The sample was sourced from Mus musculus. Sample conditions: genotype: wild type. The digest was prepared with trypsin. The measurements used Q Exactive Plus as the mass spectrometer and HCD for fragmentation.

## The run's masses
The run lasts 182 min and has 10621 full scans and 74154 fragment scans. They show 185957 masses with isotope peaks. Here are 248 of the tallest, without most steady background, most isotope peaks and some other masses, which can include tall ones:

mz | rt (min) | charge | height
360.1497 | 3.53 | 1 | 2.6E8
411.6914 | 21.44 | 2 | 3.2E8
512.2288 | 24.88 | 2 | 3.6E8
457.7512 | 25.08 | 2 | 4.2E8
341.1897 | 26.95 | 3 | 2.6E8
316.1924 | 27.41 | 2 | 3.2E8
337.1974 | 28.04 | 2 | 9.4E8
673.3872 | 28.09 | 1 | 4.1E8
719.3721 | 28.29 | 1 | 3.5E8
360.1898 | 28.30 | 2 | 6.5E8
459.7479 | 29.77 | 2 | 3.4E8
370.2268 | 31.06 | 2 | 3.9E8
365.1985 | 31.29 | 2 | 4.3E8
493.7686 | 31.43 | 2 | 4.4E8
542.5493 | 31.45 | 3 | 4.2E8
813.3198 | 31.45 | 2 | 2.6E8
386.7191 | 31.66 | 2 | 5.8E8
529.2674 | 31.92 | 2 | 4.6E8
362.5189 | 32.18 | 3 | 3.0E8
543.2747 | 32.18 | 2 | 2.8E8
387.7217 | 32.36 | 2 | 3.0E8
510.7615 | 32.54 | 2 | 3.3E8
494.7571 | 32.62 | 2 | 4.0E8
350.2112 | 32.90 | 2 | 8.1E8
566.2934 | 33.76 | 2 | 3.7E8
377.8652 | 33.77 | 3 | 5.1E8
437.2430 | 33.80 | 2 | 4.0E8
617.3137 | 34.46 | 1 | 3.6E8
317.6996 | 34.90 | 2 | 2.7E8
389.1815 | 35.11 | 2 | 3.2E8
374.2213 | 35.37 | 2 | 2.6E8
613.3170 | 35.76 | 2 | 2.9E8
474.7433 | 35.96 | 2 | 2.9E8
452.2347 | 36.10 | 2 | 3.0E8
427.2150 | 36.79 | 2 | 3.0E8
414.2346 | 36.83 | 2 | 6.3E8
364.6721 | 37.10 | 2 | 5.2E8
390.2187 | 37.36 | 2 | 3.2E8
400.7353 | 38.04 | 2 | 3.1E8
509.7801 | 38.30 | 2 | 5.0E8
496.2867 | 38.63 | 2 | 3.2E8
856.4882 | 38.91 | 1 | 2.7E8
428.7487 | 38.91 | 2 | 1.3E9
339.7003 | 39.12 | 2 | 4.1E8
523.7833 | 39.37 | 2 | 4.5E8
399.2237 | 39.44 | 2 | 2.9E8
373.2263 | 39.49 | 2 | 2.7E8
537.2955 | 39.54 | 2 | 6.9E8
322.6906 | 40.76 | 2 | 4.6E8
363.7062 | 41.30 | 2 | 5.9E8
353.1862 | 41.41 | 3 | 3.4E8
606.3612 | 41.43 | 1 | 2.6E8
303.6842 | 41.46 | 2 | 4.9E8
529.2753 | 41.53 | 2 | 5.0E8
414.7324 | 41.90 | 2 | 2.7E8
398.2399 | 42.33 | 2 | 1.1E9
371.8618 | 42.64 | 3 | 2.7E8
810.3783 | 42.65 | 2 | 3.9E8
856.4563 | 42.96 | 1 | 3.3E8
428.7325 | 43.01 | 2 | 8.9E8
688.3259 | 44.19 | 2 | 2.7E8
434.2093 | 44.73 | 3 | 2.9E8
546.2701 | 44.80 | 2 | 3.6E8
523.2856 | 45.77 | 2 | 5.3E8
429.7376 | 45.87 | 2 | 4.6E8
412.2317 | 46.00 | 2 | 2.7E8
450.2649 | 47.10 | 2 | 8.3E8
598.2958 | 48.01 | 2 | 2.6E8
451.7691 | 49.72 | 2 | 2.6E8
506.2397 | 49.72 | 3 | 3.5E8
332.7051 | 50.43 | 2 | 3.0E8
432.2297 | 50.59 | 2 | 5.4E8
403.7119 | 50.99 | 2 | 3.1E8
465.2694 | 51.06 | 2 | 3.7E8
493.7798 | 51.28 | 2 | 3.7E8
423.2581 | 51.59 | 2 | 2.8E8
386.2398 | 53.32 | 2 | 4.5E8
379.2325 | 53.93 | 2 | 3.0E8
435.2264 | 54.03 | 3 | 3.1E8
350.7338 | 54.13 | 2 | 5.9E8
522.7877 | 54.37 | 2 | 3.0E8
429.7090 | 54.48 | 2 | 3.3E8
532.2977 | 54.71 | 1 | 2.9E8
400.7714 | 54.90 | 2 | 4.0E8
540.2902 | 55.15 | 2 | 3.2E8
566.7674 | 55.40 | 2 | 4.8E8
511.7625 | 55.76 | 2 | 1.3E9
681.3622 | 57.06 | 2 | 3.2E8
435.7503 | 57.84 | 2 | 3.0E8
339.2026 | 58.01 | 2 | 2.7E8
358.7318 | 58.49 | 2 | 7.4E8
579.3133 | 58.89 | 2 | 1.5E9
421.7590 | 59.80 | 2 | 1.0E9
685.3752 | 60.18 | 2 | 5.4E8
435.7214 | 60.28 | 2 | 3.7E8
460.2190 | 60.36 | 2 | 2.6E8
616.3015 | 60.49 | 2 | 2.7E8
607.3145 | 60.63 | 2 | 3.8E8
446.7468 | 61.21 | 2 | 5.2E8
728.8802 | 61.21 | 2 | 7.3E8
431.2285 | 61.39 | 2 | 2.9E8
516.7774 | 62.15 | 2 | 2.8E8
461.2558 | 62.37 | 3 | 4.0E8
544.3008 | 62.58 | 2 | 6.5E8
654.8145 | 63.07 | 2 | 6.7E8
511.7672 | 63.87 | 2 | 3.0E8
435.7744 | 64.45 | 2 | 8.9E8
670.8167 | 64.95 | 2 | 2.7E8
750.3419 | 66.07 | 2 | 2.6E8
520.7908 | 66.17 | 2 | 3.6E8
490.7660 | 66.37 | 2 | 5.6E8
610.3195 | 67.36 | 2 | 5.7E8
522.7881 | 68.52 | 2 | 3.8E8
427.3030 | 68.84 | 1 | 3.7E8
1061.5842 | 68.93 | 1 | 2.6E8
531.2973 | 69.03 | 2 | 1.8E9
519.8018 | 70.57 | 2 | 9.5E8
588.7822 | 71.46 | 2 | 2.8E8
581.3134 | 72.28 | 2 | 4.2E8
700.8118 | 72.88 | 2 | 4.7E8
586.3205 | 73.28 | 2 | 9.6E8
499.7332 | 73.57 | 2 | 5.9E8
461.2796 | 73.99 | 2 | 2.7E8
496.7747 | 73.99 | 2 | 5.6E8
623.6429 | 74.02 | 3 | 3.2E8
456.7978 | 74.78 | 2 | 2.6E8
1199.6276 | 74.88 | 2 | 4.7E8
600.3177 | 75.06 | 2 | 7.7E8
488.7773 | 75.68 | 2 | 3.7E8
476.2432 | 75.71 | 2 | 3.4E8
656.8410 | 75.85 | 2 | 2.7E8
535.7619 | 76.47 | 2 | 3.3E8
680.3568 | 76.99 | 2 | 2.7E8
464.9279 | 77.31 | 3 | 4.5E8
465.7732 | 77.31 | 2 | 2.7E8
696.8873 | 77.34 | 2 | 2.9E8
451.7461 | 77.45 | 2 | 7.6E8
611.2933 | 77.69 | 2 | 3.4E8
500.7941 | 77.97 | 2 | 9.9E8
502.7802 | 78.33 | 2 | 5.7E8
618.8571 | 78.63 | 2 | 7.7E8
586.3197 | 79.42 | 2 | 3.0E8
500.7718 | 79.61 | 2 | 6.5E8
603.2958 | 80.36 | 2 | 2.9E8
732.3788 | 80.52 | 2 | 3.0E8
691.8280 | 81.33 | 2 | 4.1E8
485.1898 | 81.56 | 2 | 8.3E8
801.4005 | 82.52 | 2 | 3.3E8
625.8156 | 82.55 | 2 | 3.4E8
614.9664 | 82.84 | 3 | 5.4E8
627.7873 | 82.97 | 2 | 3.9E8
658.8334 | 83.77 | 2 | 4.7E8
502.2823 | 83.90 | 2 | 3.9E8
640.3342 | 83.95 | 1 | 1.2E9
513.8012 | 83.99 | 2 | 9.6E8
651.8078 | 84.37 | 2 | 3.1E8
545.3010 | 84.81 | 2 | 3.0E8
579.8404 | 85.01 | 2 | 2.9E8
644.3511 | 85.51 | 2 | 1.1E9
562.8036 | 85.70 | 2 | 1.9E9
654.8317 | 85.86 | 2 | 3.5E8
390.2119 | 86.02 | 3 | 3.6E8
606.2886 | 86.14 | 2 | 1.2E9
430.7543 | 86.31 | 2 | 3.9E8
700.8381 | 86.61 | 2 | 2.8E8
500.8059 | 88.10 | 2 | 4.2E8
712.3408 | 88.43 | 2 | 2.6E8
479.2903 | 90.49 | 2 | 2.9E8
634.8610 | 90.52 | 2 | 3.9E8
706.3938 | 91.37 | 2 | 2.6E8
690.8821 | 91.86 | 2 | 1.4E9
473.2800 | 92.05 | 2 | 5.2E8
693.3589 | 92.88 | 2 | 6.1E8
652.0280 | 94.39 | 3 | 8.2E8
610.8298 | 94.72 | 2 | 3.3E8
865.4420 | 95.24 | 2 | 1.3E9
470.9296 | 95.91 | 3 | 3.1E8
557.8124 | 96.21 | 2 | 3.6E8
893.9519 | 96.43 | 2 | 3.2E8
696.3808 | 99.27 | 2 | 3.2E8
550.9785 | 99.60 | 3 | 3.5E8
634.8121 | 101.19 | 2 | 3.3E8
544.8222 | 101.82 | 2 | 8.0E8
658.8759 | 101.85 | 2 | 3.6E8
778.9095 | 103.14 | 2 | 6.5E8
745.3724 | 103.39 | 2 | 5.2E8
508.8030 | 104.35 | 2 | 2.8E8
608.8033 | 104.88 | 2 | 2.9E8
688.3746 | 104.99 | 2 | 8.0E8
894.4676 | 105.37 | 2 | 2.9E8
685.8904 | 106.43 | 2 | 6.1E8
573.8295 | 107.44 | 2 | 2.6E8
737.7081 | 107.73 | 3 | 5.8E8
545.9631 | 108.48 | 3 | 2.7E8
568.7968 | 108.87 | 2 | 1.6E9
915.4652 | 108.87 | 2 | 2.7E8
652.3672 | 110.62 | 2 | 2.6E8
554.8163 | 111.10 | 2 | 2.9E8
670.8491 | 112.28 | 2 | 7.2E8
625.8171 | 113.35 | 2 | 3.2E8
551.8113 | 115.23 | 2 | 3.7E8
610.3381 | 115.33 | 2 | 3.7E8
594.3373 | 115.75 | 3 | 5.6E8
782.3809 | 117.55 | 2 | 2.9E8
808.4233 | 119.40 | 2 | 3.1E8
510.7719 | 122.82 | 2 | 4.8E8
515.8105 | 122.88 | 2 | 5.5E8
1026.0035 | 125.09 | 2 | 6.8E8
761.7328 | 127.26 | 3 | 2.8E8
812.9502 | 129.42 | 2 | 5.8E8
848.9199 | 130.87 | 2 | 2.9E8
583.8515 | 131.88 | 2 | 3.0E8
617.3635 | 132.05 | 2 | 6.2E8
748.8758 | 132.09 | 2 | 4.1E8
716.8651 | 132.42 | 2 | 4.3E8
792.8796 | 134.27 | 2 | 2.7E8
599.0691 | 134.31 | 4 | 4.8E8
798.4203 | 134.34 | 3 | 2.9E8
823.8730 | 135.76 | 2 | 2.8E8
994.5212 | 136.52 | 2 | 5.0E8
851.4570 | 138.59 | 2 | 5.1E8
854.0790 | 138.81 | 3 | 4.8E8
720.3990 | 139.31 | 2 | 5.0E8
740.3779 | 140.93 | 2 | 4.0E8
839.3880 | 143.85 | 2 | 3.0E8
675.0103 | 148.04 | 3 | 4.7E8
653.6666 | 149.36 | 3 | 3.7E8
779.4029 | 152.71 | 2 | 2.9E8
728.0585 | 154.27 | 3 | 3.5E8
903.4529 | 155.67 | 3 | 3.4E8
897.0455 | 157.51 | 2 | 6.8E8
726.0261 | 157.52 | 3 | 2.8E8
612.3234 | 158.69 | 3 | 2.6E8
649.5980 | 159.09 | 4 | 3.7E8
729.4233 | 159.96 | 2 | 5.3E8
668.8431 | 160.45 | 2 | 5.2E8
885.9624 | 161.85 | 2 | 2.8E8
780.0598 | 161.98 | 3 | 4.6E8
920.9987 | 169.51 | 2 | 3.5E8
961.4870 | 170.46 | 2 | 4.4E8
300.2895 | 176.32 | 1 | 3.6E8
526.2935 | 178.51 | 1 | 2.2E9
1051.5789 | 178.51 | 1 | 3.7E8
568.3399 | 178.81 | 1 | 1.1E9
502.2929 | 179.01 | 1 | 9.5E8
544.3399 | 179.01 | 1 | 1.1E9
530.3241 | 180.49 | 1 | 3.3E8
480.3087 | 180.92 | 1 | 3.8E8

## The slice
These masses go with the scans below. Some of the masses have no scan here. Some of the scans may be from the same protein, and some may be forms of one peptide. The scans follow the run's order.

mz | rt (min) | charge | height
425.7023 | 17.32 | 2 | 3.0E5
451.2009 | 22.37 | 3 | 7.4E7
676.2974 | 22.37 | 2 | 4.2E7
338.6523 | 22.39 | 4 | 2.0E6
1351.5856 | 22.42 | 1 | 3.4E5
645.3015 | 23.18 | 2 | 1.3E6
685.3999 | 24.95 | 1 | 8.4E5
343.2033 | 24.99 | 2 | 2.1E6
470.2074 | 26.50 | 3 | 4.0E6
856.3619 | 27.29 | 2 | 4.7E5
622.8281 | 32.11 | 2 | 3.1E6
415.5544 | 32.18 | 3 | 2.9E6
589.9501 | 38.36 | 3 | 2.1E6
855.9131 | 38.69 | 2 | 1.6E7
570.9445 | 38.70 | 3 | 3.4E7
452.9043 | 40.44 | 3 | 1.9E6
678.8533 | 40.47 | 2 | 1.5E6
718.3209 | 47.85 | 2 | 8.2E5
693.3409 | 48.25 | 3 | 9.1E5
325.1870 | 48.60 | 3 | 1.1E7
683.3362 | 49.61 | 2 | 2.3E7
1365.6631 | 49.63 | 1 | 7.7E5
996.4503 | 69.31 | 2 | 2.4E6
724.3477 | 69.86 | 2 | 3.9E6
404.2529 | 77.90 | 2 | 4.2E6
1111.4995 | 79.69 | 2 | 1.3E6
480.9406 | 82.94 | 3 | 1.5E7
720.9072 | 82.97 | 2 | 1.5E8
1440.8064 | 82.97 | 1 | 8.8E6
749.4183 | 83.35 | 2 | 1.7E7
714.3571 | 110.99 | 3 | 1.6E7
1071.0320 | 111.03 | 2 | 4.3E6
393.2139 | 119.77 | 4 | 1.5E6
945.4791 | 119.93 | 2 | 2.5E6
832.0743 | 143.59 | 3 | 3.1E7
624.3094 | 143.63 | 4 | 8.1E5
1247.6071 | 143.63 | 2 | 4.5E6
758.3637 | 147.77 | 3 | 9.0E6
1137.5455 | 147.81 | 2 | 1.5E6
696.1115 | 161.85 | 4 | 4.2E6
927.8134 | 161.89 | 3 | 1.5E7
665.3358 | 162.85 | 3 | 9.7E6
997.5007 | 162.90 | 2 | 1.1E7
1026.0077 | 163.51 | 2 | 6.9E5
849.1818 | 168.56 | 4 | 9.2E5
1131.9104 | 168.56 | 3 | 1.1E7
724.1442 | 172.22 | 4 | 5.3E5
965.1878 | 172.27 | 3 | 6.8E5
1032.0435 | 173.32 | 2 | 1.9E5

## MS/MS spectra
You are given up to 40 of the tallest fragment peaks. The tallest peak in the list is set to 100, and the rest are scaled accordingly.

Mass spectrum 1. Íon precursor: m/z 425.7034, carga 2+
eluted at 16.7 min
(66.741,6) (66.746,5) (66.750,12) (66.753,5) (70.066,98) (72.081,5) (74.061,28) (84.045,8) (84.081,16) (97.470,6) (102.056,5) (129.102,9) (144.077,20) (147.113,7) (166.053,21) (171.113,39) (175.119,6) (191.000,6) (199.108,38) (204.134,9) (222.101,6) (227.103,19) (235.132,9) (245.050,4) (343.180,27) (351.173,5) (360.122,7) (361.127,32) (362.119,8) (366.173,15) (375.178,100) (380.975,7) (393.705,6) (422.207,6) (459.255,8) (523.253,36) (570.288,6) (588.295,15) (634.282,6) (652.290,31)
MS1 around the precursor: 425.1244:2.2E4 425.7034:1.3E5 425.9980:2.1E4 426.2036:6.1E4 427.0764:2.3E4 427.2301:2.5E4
Proposed sequence: TPETAM[Oxidation]GK (prob. 99%)
From: Neutral amino acid transporter A (Slc1a4, O35874)
Marked peaks: y1 147.113, y2 204.134, y3 351.173, y4 422.207, y5 523.253, y6 652.290, y7^2 375.178, b2 199.108, y1-18 129.102, y5-64 459.255, y6-64 588.295, y6-18 634.282, y7-64^2 343.180, y7-18^2 366.173, a1 74.061, a2 171.113, precursor-64^2 393.705, PE internal 227.103, immonium P 70.066, immonium E-18 84.045, immonium K-17 84.081, immonium E 102.056

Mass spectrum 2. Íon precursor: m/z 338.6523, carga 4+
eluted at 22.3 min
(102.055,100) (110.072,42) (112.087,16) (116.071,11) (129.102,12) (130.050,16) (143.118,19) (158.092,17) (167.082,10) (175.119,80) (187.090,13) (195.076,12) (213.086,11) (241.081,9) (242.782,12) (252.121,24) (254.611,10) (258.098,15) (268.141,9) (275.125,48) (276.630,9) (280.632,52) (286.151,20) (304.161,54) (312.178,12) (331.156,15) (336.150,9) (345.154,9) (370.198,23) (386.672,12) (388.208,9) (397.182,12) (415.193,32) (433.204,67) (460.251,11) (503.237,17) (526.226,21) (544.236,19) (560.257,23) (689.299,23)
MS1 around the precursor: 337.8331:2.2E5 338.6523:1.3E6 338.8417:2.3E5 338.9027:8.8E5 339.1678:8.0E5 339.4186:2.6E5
Proposed sequence: HHLDGETEEER (prob. 99%)
From: Glutathione S-transferase Mu 1 (Gstm1, P10649)
Marked peaks: y1 175.119, y2 304.161, y3 433.204, b2 275.125, b3 388.208, b4 503.237, b4^2 252.121, b5 560.257, b5^2 280.632, b6 689.299, b6^2 345.154, y1-17 158.092, y2-18 286.151, y3-18 415.193, y4-18 544.236, b3-18 370.198, b6-18^2 336.150, b7-18^2 386.672, immonium E 102.055, immonium H 110.072, immonium R-17 112.087

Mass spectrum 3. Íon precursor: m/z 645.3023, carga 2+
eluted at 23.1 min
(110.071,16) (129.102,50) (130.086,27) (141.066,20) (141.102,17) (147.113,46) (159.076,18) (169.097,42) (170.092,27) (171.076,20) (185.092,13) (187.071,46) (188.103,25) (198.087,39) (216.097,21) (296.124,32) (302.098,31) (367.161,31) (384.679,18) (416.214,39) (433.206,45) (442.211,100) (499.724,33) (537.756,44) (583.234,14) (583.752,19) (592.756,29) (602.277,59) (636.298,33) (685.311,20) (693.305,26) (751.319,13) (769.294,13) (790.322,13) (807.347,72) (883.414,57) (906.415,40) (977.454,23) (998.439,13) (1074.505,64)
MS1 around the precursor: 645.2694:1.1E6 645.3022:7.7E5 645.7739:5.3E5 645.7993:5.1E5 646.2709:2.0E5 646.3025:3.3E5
Proposed sequence: QSPAVNSSDQEK (prob. 99%)
From: RAB11-binding protein RELCH (Relch, Q148V7)
Marked peaks: y1 147.113, y6 693.305, y7 807.347, y8 906.415, y9 977.454, y10 1074.505, y10^2 537.756, b2 216.097, y1-18 129.102, y1-17 130.086, y7-17 790.322, b2-18 198.087, b3-17 296.124, b4-17 367.161, a2 188.103, precursor-18^2 636.298, PA-28 internal 141.102, PA internal 169.097, SP internal 185.092

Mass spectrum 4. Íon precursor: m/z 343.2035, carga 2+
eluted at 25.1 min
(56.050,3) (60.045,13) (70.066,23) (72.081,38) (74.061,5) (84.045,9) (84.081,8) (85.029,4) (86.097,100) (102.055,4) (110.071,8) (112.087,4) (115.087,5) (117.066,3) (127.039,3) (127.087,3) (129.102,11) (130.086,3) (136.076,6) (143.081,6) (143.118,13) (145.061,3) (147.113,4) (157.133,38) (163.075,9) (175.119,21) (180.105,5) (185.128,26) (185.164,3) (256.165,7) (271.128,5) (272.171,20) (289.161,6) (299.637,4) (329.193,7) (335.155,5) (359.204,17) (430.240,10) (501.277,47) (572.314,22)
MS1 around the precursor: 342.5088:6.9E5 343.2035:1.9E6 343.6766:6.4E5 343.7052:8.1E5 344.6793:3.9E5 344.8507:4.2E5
Proposed sequence: LAAAPSR (prob. 98%)
From: A-type voltage-gated potassium channel KCND2 (Kcnd2, Q9Z0V2)
Marked peaks: y1 175.119, y3 359.204, y4 430.240, y5 501.277, y6 572.314, b2 185.128, b3 256.165, a2 157.133, AA-28 internal 115.087, AA internal 143.081, immonium S 60.045, immonium P 70.066, immonium L/I 86.097, immonium R-17 112.087

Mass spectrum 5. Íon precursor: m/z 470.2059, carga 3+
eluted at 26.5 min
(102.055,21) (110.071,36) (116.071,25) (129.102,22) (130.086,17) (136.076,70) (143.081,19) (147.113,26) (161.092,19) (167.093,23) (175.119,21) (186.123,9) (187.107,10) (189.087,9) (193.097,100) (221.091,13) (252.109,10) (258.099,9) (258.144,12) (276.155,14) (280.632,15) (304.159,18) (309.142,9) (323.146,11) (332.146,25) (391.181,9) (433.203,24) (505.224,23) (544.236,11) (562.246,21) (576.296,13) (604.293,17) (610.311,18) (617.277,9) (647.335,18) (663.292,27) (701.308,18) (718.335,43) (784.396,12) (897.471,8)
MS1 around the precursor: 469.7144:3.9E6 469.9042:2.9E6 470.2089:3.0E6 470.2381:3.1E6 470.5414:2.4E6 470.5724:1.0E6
Proposed sequence: [Carbamidomethyl]-HHLDGETEEER (prob. 40%) / HH[Carbamidomethyl]LDGETEEER (prob. 20%) / H[Carbamidomethyl]HLDGETEEER (prob. 15%)
Too few site-determining ions to place the modification firmly.
From: Glutathione S-transferase Mu 1 (Gstm1, P10649), if the peptide is right
Marked peaks for the leading candidate: y1 175.119, y2 304.159, y3 433.203, y4 562.246, y5 663.292, b2 332.146, b4^2 280.632, b5 617.277, b5^2 309.142, y4-18 544.236, y5-18^2 323.146, a1 167.093, immonium E 102.055, immonium H 110.071

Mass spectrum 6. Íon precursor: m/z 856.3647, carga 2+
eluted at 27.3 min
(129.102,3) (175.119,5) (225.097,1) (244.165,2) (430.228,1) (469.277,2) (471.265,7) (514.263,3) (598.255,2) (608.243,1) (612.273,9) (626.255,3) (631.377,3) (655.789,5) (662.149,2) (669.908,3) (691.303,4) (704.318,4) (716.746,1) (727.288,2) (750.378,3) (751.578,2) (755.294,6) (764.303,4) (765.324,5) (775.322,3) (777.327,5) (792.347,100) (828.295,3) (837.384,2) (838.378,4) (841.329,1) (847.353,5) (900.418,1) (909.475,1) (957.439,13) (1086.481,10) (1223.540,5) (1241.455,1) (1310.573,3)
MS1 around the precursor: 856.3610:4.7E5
Proposed sequence: SAGDASHEGGGAEDAAGPR (prob. 99%)
From: Formin-2 (Fmn2, Q9JL04)
Marked peaks: y1 175.119, y5 471.265, y10 900.418, y11 957.439, y12 1086.481, y13 1223.540, y13^2 612.273, y14 1310.573, y14^2 655.789, y15^2 691.303, y17^2 777.327, b7 626.255, b8 755.294, b14 1241.455, b7-18 608.243, a7 598.255, precursor-18^2 847.353

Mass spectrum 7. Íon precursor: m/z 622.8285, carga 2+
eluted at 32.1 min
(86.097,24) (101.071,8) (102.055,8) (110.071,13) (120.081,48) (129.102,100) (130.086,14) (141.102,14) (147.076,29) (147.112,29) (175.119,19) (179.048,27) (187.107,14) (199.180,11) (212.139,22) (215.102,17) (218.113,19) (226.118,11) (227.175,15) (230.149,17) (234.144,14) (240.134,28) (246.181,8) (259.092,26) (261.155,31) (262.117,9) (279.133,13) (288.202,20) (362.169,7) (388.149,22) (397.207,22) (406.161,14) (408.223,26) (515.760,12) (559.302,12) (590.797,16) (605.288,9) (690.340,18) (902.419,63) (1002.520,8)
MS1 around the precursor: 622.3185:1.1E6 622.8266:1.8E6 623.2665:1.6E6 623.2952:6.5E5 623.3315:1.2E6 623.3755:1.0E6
Proposed sequence: ITKPDGTVEER (prob. 85%)
Marked peaks: y1 175.119, y6 690.340, y8 902.419, y9^2 515.760, immonium L/I 86.097, immonium E 102.055

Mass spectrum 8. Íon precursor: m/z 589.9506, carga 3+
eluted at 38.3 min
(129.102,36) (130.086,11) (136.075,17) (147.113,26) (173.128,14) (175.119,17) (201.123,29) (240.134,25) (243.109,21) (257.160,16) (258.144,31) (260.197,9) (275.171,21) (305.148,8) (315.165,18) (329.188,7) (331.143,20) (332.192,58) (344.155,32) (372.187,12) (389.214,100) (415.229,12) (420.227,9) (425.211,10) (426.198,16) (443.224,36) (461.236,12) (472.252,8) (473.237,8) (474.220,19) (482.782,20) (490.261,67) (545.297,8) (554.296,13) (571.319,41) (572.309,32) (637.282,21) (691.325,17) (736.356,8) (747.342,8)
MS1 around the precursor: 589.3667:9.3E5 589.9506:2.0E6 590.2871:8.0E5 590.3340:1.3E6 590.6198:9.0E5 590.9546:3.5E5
Proposed sequence: HH[Carbamidomethyl]AAYVNNLNATEEK (prob. 15%) / H[Carbamidomethyl]HAAYVNNLNATEEK (prob. 15%) / [Carbamidomethyl]-HHAAYVNNLNATEEK (prob. 10%)
Too few site-determining ions to place the modification firmly.
From: Superoxide dismutase [Mn], mitochondrial (Sod2, P09671), if the peptide is right
Marked peaks for the leading candidate: y1 147.113, y6 691.325, b4 474.220, b5 637.282, b6 736.356, y1-18 129.102, y1-17 130.086, y2-18 258.144, immonium Y 136.075

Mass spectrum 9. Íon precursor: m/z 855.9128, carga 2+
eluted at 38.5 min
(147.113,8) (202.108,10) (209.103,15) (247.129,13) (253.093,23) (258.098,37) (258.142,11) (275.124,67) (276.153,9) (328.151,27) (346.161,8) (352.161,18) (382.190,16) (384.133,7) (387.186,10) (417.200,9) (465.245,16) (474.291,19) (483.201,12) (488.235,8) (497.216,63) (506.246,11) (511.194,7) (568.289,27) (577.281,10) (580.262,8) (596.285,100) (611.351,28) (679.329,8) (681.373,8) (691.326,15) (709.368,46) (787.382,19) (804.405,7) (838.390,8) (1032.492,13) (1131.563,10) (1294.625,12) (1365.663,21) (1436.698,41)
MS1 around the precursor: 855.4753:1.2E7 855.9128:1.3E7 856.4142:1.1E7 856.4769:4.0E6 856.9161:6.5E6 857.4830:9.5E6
Proposed sequence: HHAAYVNNLNATEEK (prob. 99%)
From: Superoxide dismutase [Mn], mitochondrial (Sod2, P09671)
Marked peaks: y1 147.113, y2 276.153, y4 506.246, y5 577.281, y6 691.326, y7 804.405, y9 1032.492, y10 1131.563, y11 1294.625, y12 1365.663, y13 1436.698, y14^2 787.382, b2 275.124, b3 346.161, b4 417.200, b5 580.262, b6 679.329, y2-18 258.142, y3-18 387.186, y4-18 488.235, b3-18 328.151, a2 247.129, HA internal 209.103

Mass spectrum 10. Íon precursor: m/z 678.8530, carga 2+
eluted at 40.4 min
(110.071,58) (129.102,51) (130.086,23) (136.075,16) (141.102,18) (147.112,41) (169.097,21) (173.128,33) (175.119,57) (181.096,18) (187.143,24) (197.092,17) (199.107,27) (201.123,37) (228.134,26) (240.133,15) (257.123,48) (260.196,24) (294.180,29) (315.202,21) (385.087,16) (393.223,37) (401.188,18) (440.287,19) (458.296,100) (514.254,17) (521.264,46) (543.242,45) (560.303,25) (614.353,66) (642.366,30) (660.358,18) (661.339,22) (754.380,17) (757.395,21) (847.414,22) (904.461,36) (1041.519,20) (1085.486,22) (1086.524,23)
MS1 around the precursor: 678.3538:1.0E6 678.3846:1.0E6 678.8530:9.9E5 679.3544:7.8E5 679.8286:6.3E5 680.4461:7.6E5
Proposed sequence: TTLHFDQPNRK (prob. 99%)
From: RAB11-binding protein RELCH (Relch, Q148V7)
Marked peaks: y1 147.112, y5 642.366, y6 757.395, y7 904.461, y8 1041.519, y8^2 521.264, y1-18 129.102, y1-17 130.086, immonium H 110.071

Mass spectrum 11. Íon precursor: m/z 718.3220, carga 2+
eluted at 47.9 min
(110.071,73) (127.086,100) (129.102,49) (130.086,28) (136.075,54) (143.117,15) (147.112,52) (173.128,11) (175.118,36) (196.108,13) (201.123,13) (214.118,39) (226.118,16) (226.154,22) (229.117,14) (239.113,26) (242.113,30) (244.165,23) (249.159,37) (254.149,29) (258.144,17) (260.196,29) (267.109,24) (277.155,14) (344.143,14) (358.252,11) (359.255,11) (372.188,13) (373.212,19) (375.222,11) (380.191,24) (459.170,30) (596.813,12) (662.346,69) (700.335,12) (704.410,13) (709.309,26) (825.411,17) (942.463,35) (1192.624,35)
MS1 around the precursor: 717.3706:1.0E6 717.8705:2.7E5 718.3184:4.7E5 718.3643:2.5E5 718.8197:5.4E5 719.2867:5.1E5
Proposed sequence: HTQDFDTDDTLK (prob. 90%)
From: Ras-specific guanine nucleotide-releasing factor 1 (Rasgrf1, P27671)
Marked peaks: y1 147.112, y2 260.196, b2 239.113, y1-18 129.102, y1-17 130.086, precursor-18^2 709.309, immonium H 110.071

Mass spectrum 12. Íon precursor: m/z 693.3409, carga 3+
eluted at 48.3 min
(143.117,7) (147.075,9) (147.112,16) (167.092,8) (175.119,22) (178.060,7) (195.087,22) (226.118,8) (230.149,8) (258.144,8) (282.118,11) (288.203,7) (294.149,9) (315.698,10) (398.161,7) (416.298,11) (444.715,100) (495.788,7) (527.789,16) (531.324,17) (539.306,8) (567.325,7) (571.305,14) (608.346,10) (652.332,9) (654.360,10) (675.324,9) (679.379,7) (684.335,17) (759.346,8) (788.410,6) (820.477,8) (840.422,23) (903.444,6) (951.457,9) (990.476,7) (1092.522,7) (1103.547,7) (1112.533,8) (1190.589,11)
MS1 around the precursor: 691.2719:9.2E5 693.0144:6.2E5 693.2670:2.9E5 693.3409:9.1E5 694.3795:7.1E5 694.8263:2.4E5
Proposed sequence: SAPPTLAQ[Deamidated]AQGSQGESPHSVK (prob. 40%) / SAPPTLAQAQ[Deamidated]GSQGESPHSVK (prob. 35%) / SAPPTLAQAQGSQGESPHSVK via the M+1 peak (prob. 5%)
From: BTB/POZ domain-containing protein 8 (Btbd8, D3YUB6)
Marked peaks for the leading candidate: y1 147.112, y6 654.360, y8 840.422, y11 1112.533, b6 567.325, y9-17 951.457, y18-17^2 903.444, b12-18 1092.522

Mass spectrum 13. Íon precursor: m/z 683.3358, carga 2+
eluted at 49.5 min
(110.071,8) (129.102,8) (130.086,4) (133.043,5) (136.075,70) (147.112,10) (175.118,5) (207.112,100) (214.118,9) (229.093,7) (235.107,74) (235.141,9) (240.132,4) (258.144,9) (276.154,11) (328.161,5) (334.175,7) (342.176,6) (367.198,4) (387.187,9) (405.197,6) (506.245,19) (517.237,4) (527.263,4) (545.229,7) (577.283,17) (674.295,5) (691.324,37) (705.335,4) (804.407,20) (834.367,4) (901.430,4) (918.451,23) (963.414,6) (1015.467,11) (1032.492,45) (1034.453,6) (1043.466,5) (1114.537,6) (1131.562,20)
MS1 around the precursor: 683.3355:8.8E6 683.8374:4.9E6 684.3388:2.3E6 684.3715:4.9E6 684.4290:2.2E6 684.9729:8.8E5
Compared with scan 9, the neutral mass is about 345.15 Da lighter. Shared peaks include that scan's y1, y2, y4, y5, y6, y7, y9 and y10. Shifted by that mass: that scan's b5 to 235.107 (b2 here), b6 to 334.175 (b3 here).
Proposed sequence: AYVNNLNATEEK (prob. 99%)
From: Superoxide dismutase [Mn], mitochondrial (Sod2, P09671)
Marked peaks: y1 147.112, y2 276.154, y3 405.197, y4 506.245, y5 577.283, y6 691.324, y7 804.407, y8 918.451, y9 1032.492, y10 1131.562, b2 235.107, b3 334.175, y1-18 129.102, y1-17 130.086, y2-18 258.144, y3-18 387.187, y6-17 674.295, y8-17 901.430, y9-17 1015.467, y10-17 1114.537, b5-17 545.229, a2 207.112, VN internal 214.118, NN internal 229.093, VNN internal 328.161, NNL internal 342.176, immonium Y 136.075

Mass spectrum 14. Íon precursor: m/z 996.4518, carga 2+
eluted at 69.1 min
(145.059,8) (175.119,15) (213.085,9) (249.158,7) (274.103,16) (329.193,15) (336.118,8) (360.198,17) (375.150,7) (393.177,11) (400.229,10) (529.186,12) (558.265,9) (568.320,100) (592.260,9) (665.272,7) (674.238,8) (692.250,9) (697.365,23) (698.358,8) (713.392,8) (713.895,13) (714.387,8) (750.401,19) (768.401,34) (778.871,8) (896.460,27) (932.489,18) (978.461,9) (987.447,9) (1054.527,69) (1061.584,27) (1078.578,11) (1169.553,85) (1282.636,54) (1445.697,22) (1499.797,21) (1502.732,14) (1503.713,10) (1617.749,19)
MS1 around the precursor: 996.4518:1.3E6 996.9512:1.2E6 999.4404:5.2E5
Proposed sequence: SGETN[Deamidated]GYLDGTQAEPAAGPR (prob. 98%)
From: Neutral amino acid transporter A (Slc1a4, O35874)
Marked peaks: y1 175.119, y3 329.193, y4 400.229, y6 568.320, y7 697.365, y8 768.401, y9 896.460, y11 1054.527, y12 1169.553, y13 1282.636, y14 1445.697, y15 1502.732, y16 1617.749, b2 145.059, b3 274.103, b4 375.150, b6-18 529.186, b7-18 692.250, precursor-18^2 987.447, N[Deamidated]GY internal 336.118

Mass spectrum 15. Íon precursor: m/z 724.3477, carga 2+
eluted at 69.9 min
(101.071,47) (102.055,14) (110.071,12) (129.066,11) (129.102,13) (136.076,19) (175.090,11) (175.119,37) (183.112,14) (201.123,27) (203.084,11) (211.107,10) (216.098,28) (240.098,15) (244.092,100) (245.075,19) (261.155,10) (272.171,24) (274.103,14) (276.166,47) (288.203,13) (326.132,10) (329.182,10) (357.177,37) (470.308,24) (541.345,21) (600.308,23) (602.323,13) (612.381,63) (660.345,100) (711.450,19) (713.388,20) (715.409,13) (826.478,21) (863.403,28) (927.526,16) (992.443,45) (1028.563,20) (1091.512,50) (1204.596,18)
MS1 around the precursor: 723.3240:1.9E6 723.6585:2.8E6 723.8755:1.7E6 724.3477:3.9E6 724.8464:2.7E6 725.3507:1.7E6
Proposed sequence: [Carbamidomethyl]-ADIVENQVMDTR (prob. 85%)
From: Glutathione S-transferase Mu 1 (Gstm1, P10649)
Marked peaks: y1 175.119, y2 276.166, y7 863.403, y8 992.443, y9 1091.512, y10 1204.596, b1 129.066, b2 244.092, b3 357.177, a1 101.071, a2 216.098, a3 329.182, immonium E 102.055

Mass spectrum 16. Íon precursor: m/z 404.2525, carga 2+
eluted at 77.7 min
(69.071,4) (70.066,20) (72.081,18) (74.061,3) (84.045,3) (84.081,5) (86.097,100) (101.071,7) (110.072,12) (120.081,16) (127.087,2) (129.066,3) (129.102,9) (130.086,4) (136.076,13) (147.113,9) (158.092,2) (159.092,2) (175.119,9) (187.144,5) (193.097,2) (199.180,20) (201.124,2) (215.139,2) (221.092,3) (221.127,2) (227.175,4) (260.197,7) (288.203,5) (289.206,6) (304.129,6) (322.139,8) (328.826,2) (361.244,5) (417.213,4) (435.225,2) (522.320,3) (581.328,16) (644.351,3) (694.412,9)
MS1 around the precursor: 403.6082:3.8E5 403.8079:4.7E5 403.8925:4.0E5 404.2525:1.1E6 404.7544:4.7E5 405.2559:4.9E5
Proposed sequence: ILGYTLK (prob. 75%)
From: A-type voltage-gated potassium channel KCND2 (Kcnd2, Q9Z0V2) (or a close relative), if the peptide is right
Marked peaks: y1 147.113, y2 260.197, y3 361.244, y5 581.328, y6 694.412, b2 227.175, y1-18 129.102, y1-17 130.086, a2 199.180, TL-28 internal 187.144, GY-28 internal 193.097, TL internal 215.139, GY internal 221.092, GYT-18 internal 304.129, GYT internal 322.139, LGYT internal 435.225, immonium T 74.061, immonium K-17 84.081, immonium L/I 86.097, immonium Y 136.076

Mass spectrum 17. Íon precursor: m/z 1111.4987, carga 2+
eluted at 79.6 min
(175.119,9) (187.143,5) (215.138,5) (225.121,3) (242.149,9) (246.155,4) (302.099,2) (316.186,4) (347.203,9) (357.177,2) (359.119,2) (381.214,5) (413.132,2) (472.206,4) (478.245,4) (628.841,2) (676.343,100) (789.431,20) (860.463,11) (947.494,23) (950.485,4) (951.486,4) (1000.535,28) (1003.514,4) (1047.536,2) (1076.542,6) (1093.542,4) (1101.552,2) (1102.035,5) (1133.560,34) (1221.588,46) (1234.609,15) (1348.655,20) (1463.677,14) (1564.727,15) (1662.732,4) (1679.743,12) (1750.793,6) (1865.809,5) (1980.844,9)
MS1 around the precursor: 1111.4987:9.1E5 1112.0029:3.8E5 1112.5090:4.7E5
Proposed sequence: LQDDADTDNTGESALPTMTAR (prob. 99%)
From: A-type voltage-gated potassium channel KCND2 (Kcnd2, Q9Z0V2)
Marked peaks: y1 175.119, y2 246.155, y3 347.203, y4 478.245, y6 676.343, y7 789.431, y8 860.463, y9 947.494, y10 1076.542, y11 1133.560, y12 1234.609, y13 1348.655, y14 1463.677, y15 1564.727, y16 1679.743, y17 1750.793, y18 1865.809, y19 1980.844, b2 242.149, b3 357.177, b4 472.206, y16-17 1662.732, b2-17 225.121, DDA internal 302.099, QDD internal 359.119

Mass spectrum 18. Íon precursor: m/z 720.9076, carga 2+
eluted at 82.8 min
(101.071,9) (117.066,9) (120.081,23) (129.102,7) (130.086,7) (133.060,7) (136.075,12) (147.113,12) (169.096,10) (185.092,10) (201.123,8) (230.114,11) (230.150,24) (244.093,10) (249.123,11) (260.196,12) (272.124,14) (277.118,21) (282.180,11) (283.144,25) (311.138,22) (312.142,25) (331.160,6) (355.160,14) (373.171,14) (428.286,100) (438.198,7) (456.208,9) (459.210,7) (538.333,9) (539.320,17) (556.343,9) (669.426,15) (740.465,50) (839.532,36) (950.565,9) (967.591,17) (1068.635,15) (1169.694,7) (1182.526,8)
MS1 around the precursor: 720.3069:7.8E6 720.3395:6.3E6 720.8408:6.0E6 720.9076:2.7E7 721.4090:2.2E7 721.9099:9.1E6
Proposed sequence: GDVTTQVALQPALK (prob. 99%)
From: Superoxide dismutase [Mn], mitochondrial (Sod2, P09671)
Marked peaks: y1 147.113, y2 260.196, y4 428.286, y5 556.343, y6 669.426, y7 740.465, y8 839.532, y9 967.591, y10 1068.635, y11 1169.694, b3 272.124, b4 373.171, y1-18 129.102, y1-17 130.086, y5-17 539.320, y9-17 950.565, b4-18 355.160, b5-18 456.208, PA internal 169.096, VT internal 201.123, TQ internal 230.114, PAL internal 282.180, TTQ internal 331.160, immonium Q 101.071

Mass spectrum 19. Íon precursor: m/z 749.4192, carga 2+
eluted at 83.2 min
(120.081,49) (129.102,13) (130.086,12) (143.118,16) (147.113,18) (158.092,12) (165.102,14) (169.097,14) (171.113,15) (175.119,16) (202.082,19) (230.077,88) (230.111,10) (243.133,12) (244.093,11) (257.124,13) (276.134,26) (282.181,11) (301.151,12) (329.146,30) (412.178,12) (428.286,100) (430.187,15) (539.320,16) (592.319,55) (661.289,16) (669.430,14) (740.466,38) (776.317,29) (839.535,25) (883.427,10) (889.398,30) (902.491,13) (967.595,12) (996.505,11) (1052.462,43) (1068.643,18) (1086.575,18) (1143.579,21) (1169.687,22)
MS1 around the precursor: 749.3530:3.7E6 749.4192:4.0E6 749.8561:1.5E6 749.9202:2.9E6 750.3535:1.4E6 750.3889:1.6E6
Compared with scan 18, this peptide measures about 57.02 Da heavier. The peaks in common include scan 18's y1, y4, y6, y7, y8, y9, y10 and y11. Moved by the same mass: that scan's b3 to 329.146.
Proposed sequence: [Carbamidomethyl]-GDVTTQVALQPALK (prob. 65%) / GD[Carbamidomethyl]VTTQVALQPALK (prob. 5%)
Too few site-determining ions to place the modification firmly.
From: Superoxide dismutase [Mn], mitochondrial (Sod2, P09671), if the peptide is right
Marked peaks for the leading candidate: y1 147.113, y4 428.286, y6 669.430, y7 740.466, y8 839.535, y9 967.595, y10 1068.643, y11 1169.687, b2 230.077, b3 329.146, y1-18 129.102, y1-17 130.086, y5-17 539.320, b4-18 412.178, a2 202.082, a3 301.151, VA-28 internal 143.118, PA internal 169.097, VA internal 171.113, PAL internal 282.181

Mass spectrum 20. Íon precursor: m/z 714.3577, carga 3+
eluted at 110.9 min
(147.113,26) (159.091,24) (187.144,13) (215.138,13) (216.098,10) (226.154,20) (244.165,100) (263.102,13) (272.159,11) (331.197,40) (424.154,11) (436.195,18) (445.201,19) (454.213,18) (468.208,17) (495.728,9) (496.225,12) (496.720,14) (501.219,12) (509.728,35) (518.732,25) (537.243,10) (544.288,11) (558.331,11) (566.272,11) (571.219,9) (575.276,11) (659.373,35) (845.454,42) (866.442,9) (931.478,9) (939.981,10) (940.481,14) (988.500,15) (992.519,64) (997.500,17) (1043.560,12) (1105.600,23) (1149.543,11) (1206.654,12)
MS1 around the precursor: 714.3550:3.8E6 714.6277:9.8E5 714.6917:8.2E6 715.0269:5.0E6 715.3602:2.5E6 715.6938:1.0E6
Proposed sequence: FN[Deamidated]GGGHINHTIFWTNLSPK (prob. 99%)
From: Superoxide dismutase [Mn], mitochondrial (Sod2, P09671)
Marked peaks: y1 147.113, y2 244.165, y3 331.197, y5 558.331, y6 659.373, y7 845.454, y8 992.519, y9 1105.600, y10 1206.654, y17^2 939.981, y18^2 997.500, b2 263.102, b6 571.219, b9^2 468.208, b10^2 518.732, b11 1149.543, b11^2 575.276, y2-18 226.154, y17-17^2 931.478, y18-18^2 988.500, b10-18^2 509.728, b11-18^2 566.272, TI-28 internal 187.144, TI internal 215.138, TN internal 216.098, immonium W 159.091, y17^2 iso1 940.481

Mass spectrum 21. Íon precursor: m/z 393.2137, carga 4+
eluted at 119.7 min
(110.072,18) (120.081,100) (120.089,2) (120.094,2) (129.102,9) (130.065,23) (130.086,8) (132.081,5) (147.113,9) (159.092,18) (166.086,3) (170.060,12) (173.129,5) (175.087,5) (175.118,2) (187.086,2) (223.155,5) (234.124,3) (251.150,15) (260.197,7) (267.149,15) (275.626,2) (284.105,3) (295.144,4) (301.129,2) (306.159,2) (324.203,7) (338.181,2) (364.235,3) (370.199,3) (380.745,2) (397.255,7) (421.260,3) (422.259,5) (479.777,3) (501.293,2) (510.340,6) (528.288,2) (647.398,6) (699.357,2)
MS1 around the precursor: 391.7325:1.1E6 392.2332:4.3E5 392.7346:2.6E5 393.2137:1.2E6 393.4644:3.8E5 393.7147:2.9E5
Proposed sequence: FFWNQSLHLHLK (prob. 99%)
From: Synaptojanin-1 (Synj1, Q8CHC4)
Marked peaks: y1 147.113, y2 260.197, y3 397.255, y4 510.340, y5 647.398, y5^2 324.203, y6^2 380.745, b2 295.144, y1-18 129.102, y1-17 130.086, y8-17^2 479.777, a2 267.149, LH-28 internal 223.155, LH internal 251.150, WN internal 301.129, SLH internal 338.181, LHL internal 364.235, LHLH internal 501.293, immonium H 110.072, immonium F 120.081, immonium W 159.092

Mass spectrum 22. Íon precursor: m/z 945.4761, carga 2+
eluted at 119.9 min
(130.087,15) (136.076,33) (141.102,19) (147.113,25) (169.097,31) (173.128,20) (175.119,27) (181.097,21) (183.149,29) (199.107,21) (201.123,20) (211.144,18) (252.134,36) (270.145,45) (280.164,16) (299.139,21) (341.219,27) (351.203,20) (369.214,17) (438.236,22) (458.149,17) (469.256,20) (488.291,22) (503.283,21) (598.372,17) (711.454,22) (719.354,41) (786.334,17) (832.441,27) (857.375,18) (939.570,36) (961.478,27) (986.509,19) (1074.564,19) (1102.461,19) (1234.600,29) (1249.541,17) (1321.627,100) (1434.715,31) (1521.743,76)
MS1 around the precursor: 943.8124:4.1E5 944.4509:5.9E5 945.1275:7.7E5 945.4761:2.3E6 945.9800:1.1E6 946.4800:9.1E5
Proposed sequence: APTVSISC[Carbamidomethyl]LELSENLEK (prob. 99%)
From: Proton-coupled zinc antiporter SLC30A1 (Slc30a1, Q60738)
Marked peaks: y1 147.113, y4 503.283, y6 719.354, y7 832.441, y8 961.478, y9 1074.564, y10 1234.600, y11 1321.627, y12 1434.715, y13 1521.743, b2 169.097, b3 270.145, b4 369.214, y1-17 130.087, b3-18 252.134, b4-18 351.203, b5-18 438.236, a2 141.102, a4 341.219, TV-28 internal 173.128, PT-18 internal 181.097, PT internal 199.107, TV internal 201.123

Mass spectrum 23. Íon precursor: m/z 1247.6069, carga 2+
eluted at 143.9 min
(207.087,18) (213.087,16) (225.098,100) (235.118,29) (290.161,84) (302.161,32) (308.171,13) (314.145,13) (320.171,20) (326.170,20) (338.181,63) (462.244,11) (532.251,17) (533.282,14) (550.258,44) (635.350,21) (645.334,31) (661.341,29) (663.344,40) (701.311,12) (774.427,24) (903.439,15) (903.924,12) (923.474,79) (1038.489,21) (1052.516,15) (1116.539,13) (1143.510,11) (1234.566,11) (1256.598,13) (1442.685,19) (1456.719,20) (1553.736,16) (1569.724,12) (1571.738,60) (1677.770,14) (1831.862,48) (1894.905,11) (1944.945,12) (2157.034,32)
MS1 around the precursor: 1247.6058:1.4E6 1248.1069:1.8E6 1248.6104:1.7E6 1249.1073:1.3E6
Proposed sequence: HSLPDLPYDYGALEPHINAQIM (prob. 99%)
From: Superoxide dismutase [Mn], mitochondrial (Sod2, P09671)
Marked peaks: y4 462.244, y9 1052.516, y13 1456.719, y16 1831.862, y17 1944.945, y19 2157.034, b2 225.098, b3 338.181, b5 550.258, b6 663.344, b8 923.474, b9 1038.489, b13 1442.685, b14 1571.738, b16^2 903.439, b20^2 1116.539, b2-18 207.087, b3-18 320.171, b5-18 532.251, b6-18 645.334, b14-18 1553.736, a6 635.350, PD internal 213.087, PH internal 235.118, NAQ internal 314.145, LPD internal 326.170, PHINA internal 533.282, PHINAQ internal 661.341, PDLPYD internal 701.311

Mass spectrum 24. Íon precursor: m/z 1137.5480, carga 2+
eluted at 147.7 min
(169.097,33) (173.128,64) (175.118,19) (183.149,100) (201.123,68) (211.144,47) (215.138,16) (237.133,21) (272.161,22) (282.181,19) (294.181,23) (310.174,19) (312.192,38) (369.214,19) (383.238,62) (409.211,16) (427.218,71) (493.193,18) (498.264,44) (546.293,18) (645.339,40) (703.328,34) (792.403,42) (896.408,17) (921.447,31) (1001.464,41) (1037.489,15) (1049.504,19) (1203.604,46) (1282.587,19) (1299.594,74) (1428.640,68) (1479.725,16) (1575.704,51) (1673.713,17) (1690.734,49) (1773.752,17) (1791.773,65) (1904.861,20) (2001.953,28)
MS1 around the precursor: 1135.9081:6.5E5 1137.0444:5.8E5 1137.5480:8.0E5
Proposed sequence: SIAPITDFEYSQEFFDHVK via the M+1 peak (prob. 99%)
From: Guanine nucleotide-binding protein G(olf) subunit alpha (Gnal, Q8CGK7)
Marked peaks: y3 383.238, y4 498.264, y5 645.339, y6 792.403, y7 921.447, y8 1049.504, y10 1299.594, y11 1428.640, y12 1575.704, y13 1690.734, y14 1791.773, y14^2 896.408, y15 1904.861, y16 2001.953, y16^2 1001.464, b2 201.123, b3 272.161, b4 369.214, y10-17 1282.587, y13-17 1673.713, y14-18 1773.752, a2 173.128, AP internal 169.097, PI-28 internal 183.149, PI internal 211.144, IT internal 215.138, HV internal 237.133, IAP internal 282.181, PIT-18 internal 294.181, PIT internal 312.192, PITD internal 427.218, TDFE internal 493.193, PITDFE internal 703.328

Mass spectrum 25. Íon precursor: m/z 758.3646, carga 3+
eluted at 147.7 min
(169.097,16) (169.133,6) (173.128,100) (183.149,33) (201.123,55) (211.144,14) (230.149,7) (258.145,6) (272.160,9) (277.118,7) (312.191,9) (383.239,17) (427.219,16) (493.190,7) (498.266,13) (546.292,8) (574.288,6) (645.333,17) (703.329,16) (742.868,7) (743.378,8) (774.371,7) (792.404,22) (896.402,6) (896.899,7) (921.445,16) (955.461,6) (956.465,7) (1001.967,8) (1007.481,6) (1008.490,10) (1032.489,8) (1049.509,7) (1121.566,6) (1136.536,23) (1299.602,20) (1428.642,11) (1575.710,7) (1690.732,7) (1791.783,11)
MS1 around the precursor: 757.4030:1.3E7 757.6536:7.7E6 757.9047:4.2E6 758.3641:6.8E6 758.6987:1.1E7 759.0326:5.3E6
Proposed sequence: SIAPITDFEYSQEFFDHVK (prob. 99%)
From: Guanine nucleotide-binding protein G(olf) subunit alpha (Gnal, Q8CGK7)
Marked peaks: y3 383.239, y4 498.266, y5 645.333, y6 792.404, y7 921.445, y8 1049.509, y9 1136.536, y10 1299.602, y11 1428.642, y12 1575.710, y13 1690.732, y14 1791.783, y14^2 896.402, b2 201.123, b3 272.160, b9-18 956.465, a2 173.128, AP internal 169.097, PI-28 internal 183.149, PI internal 211.144, FE internal 277.118, PIT internal 312.191, PITD internal 427.219, TDFE internal 493.190, PITDF internal 574.288, PITDFE internal 703.329, y14^2 iso1 896.899

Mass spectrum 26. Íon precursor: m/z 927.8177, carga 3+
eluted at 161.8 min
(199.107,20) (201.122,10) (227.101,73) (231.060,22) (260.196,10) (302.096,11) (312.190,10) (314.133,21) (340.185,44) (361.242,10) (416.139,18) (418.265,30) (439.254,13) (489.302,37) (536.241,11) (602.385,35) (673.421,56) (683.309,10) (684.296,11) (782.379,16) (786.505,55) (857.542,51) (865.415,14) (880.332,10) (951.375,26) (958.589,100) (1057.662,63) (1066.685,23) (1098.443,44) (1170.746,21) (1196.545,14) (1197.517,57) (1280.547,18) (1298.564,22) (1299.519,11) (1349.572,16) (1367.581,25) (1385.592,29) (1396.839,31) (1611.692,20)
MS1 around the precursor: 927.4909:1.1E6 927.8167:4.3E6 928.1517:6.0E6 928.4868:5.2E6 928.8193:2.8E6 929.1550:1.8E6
Proposed sequence: NDANPETHAFVTSPEIVTALAIAGTLK via the M+1 peak (prob. 90%)
From: Aconitate hydratase, mitochondrial (Aco2, Q99KI0)
Marked peaks: y2 260.196, y3 361.242, y4 418.265, y5 489.302, y6 602.385, y7 673.421, y8 786.505, y9 857.542, y10 958.589, y11 1057.662, y12 1170.746, y14 1396.839, y4-17^2 201.122, b12-17 1280.547, b13-17 1367.581, b13-17^2 684.296, PE-28 internal 199.107, PE internal 227.101, SPE internal 314.133, PEI internal 340.185, PEIV internal 439.254, PETHA internal 536.241, PETHAF internal 683.309

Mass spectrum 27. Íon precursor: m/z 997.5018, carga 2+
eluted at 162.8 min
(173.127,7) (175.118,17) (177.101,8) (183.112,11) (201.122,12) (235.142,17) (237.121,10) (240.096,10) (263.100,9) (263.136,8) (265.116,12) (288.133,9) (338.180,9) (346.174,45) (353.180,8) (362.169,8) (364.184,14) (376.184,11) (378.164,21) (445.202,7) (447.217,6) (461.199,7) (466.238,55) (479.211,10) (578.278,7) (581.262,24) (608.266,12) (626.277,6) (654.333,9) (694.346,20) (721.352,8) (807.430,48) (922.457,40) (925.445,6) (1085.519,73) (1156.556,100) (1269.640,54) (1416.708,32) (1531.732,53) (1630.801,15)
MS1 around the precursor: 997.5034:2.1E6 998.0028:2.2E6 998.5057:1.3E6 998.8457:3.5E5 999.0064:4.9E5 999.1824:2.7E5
Proposed sequence: VTYVDFLAYDILDQYR (prob. 99%)
From: Glutathione S-transferase Mu 1 (Gstm1, P10649) (or a close relative)
Marked peaks: y1 175.118, y2 338.180, y3 466.238, y4 581.262, y5 694.346, y6 807.430, y7 922.457, y8 1085.519, y9 1156.556, y10 1269.640, y11 1416.708, y12 1531.732, y13 1630.801, b2 201.122, b3 364.184, b5 578.278, b2-18 183.112, b3-18 346.174, a2 173.127, YV-28 internal 235.142, TY-28 internal 237.121, DF internal 263.100, YV internal 263.136, TY internal 265.116, VDF internal 362.169, DFL internal 376.184, YVD internal 378.164, TYVD internal 479.211

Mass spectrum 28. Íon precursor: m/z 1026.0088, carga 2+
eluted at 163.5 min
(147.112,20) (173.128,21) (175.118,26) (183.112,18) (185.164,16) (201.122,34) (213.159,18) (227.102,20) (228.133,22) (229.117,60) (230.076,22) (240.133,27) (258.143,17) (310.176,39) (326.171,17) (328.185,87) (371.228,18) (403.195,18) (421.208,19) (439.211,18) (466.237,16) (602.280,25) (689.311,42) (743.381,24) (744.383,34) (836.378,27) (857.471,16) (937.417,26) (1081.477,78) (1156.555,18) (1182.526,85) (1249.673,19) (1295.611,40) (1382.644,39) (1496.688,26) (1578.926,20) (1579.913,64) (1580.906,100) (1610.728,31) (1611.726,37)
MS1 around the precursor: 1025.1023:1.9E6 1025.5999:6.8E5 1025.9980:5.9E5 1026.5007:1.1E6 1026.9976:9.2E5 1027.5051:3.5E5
Proposed sequence: [Carbamidomethyl]-VTYVDFLAYDILDQYR (prob. 35%)
From: Glutathione S-transferase Mu 1 (Gstm1, P10649) (or a close relative), if the peptide is right
Marked peaks: y1 175.118, y3 466.237, y9 1156.555, b2 258.143, b3 421.208, b2-18 240.133, b3-18 403.195

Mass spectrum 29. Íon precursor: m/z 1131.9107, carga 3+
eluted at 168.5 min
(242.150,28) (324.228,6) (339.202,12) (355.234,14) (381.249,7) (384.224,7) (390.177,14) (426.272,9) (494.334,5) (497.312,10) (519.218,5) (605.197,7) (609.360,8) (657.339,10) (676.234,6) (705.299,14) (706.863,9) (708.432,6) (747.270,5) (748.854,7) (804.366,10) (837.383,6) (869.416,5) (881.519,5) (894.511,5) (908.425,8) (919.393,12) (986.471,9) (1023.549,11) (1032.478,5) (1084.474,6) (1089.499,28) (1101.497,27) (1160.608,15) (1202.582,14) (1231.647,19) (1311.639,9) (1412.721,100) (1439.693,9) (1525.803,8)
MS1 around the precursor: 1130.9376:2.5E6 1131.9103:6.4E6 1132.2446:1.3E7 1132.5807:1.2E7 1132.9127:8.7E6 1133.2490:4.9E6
Proposed sequence: LQIAAC[Carbamidomethyl]SNQDPLQGTTGLIPLLGIDVWEHAY (prob. 99%)
From: Superoxide dismutase [Mn], mitochondrial (Sod2, P09671)
Marked peaks: y3 390.177, y4 519.218, y5 705.299, y6 804.366, y7 919.393, y8 1032.478, y9 1089.499, y10 1202.582, y12 1412.721, y12^2 706.863, y13 1525.803, b2 242.150, b3 355.234, b4 426.272, b5 497.312, b6 657.339, b9 986.471, b10 1101.497, b12 1311.639, b13 1439.693, b10-17 1084.474, LIP internal 324.228, PLQ internal 339.202, GLIP internal 381.249, QIAA internal 384.224, PLLGI internal 494.334, PLLGID internal 609.360

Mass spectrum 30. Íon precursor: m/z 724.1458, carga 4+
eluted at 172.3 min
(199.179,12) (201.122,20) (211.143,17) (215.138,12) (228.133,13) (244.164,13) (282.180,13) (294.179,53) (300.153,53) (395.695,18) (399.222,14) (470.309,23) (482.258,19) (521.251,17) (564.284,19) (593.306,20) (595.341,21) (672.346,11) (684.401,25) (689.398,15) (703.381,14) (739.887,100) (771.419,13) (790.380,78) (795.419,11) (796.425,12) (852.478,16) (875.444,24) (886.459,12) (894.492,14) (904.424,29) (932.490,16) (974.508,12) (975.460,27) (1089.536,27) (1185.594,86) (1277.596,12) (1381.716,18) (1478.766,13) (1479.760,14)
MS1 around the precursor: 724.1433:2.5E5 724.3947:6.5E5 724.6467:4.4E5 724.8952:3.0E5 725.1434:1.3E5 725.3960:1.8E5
Proposed sequence: DAIVTIVSAMSTIIPPVPLANPENQFR (prob. 90%)
From: Guanine nucleotide-binding protein G(olf) subunit alpha (Gnal, Q8CGK7)
Marked peaks: y4 564.284, y6 790.380, y6^2 395.695, y7 904.424, y8 975.460, y10 1185.594, y10^2 593.306, y12 1381.716, y13 1478.766, y13^2 739.887, y14^2 796.425, b3 300.153, b4 399.222, y16-18^2 894.492, b5-18 482.258, b6-18 595.341, b9-18 852.478, VT internal 201.122, IP internal 211.143, TI internal 215.138, PLA internal 282.180, PPV internal 294.179, y13 iso1 1479.760

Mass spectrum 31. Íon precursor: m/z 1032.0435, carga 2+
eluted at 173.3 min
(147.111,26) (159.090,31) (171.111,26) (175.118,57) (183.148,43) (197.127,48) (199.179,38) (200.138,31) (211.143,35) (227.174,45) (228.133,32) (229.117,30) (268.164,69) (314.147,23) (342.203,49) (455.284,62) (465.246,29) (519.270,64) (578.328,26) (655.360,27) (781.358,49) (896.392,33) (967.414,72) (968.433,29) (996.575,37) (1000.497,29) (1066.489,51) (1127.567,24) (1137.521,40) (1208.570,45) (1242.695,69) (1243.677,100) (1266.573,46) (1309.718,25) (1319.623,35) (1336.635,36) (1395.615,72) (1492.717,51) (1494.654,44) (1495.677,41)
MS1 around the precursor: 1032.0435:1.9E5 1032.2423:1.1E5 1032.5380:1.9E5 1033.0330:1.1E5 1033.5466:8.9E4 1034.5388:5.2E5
Proposed sequence: LTAVSVGVQGSGWGWLGFNK (prob. 90%)
From: Superoxide dismutase [Mn], mitochondrial (Sod2, P09671)
Marked peaks: y1 147.111, y4 465.246, y5 578.328, y11 1208.570, y12 1336.635, y14 1492.717, y12-17 1319.623, b2-18 197.127, b3-18 268.164, immonium W 159.090

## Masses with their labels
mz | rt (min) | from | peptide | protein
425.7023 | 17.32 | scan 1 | TPETAM[Oxidation]GK | Slc1a4
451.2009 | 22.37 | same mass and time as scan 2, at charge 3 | HHLDGETEEER | Gstm1
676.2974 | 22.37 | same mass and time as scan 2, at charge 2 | HHLDGETEEER | Gstm1
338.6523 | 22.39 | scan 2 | HHLDGETEEER | Gstm1
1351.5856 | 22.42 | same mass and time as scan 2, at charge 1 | HHLDGETEEER | Gstm1
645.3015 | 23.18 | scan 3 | QSPAVNSSDQEK | Relch
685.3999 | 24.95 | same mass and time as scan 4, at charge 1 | LAAAPSR | Kcnd2
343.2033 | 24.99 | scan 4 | LAAAPSR | Kcnd2
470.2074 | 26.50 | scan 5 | [Carbamidomethyl]-HHLDGETEEER (only a guess) | Gstm1, if the peptide is right
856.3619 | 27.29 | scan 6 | SAGDASHEGGGAEDAAGPR | Fmn2
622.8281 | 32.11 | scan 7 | ITKPDGTVEER | -
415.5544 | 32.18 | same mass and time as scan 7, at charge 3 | ITKPDGTVEER | -
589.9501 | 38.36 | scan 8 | HH[Carbamidomethyl]AAYVNNLNATEEK (only a guess) | Sod2, if the peptide is right
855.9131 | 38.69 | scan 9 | HHAAYVNNLNATEEK | Sod2
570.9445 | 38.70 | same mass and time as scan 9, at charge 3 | HHAAYVNNLNATEEK | Sod2
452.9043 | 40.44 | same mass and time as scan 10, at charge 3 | TTLHFDQPNRK | Relch
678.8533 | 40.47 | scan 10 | TTLHFDQPNRK | Relch
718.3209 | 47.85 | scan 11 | HTQDFDTDDTLK | Rasgrf1
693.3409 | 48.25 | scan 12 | SAPPTLAQ[Deamidated]AQGSQGESPHSVK (modification uncertain) | Btbd8
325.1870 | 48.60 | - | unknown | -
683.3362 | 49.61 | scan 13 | AYVNNLNATEEK | Sod2
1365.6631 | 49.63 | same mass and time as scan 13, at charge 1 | AYVNNLNATEEK | Sod2
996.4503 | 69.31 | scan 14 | SGETN[Deamidated]GYLDGTQAEPAAGPR | Slc1a4
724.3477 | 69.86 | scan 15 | [Carbamidomethyl]-ADIVENQVMDTR | Gstm1
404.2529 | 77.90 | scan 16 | ILGYTLK (uncertain) | Kcnd2 (or a close relative), if the peptide is right
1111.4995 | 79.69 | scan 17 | LQDDADTDNTGESALPTMTAR | Kcnd2
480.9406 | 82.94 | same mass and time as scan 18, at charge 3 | GDVTTQVALQPALK | Sod2
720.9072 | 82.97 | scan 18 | GDVTTQVALQPALK | Sod2
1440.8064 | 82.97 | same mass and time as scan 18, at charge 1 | GDVTTQVALQPALK | Sod2
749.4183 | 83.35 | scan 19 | [Carbamidomethyl]-GDVTTQVALQPALK (uncertain) | Sod2, if the peptide is right
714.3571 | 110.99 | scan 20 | FN[Deamidated]GGGHINHTIFWTNLSPK | Sod2
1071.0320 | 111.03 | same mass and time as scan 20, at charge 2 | FN[Deamidated]GGGHINHTIFWTNLSPK | Sod2
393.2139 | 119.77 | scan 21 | FFWNQSLHLHLK | Synj1
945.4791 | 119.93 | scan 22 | APTVSISC[Carbamidomethyl]LELSENLEK | Slc30a1
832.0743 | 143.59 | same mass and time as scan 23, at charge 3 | HSLPDLPYDYGALEPHINAQIM | Sod2
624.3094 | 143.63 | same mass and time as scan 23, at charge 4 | HSLPDLPYDYGALEPHINAQIM | Sod2
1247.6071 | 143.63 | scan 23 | HSLPDLPYDYGALEPHINAQIM | Sod2
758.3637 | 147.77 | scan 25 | SIAPITDFEYSQEFFDHVK | Gnal
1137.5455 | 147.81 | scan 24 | SIAPITDFEYSQEFFDHVK via the M+1 peak | Gnal
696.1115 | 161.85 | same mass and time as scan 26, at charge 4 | NDANPETHAFVTSPEIVTALAIAGTLK via the M+1 peak | Aco2
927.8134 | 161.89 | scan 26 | NDANPETHAFVTSPEIVTALAIAGTLK via the M+1 peak | Aco2
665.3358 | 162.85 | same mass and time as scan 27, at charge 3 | VTYVDFLAYDILDQYR | Gstm1 (or a close relative)
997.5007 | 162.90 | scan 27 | VTYVDFLAYDILDQYR | Gstm1 (or a close relative)
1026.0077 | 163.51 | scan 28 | [Carbamidomethyl]-VTYVDFLAYDILDQYR (only a guess) | Gstm1 (or a close relative), if the peptide is right
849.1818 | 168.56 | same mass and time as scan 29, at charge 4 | LQIAAC[Carbamidomethyl]SNQDPLQGTTGLIPLLGIDVWEHAY | Sod2
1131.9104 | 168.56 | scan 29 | LQIAAC[Carbamidomethyl]SNQDPLQGTTGLIPLLGIDVWEHAY | Sod2
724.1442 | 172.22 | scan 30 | DAIVTIVSAMSTIIPPVPLANPENQFR | Gnal
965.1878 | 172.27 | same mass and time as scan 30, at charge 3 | DAIVTIVSAMSTIIPPVPLANPENQFR | Gnal
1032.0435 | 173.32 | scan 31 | LTAVSVGVQGSGWGWLGFNK | Sod2

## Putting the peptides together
- Scans 1 and 14: 2 peptides of Neutral amino acid transporter A (Slc1a4, O35874). These scans cover residues 4-31 of its 532 residues.
- Scans 2, 15 and 27: 3 peptides of Glutathione S-transferase Mu 1 (Gstm1, P10649). These scans cover residues 84-94, 97-108 and 153-168 of its 218 residues. 1 of the peptides could also come from a close relative. Scans 5 and 28 may belong here too.
- Scans 3 and 10: 2 peptides of RAB11-binding protein RELCH (Relch, Q148V7). These scans cover residues 421-432 and 474-484 of its 1216 residues.
- Scans 4 and 17: 2 peptides of A-type voltage-gated potassium channel KCND2 (Kcnd2, Q9Z0V2). These scans cover residues 148-168 and 248-254 of its 630 residues. Scan 16 may belong here too.
- Scans 9, 13, 18, 20, 23, 29 and 31: 7 peptides of Superoxide dismutase [Mn], mitochondrial (Sod2, P09671). These scans cover residues 26-47, 54-68, 76-108, 135-154 and 159-189 of its 222 residues. Scans 8 and 19 may belong here too.
- Scans 24, 25 and 30: 2 peptides of Guanine nucleotide-binding protein G(olf) subunit alpha (Gnal, Q8CGK7). These scans cover residues 88-114 and 120-138 of its 381 residues.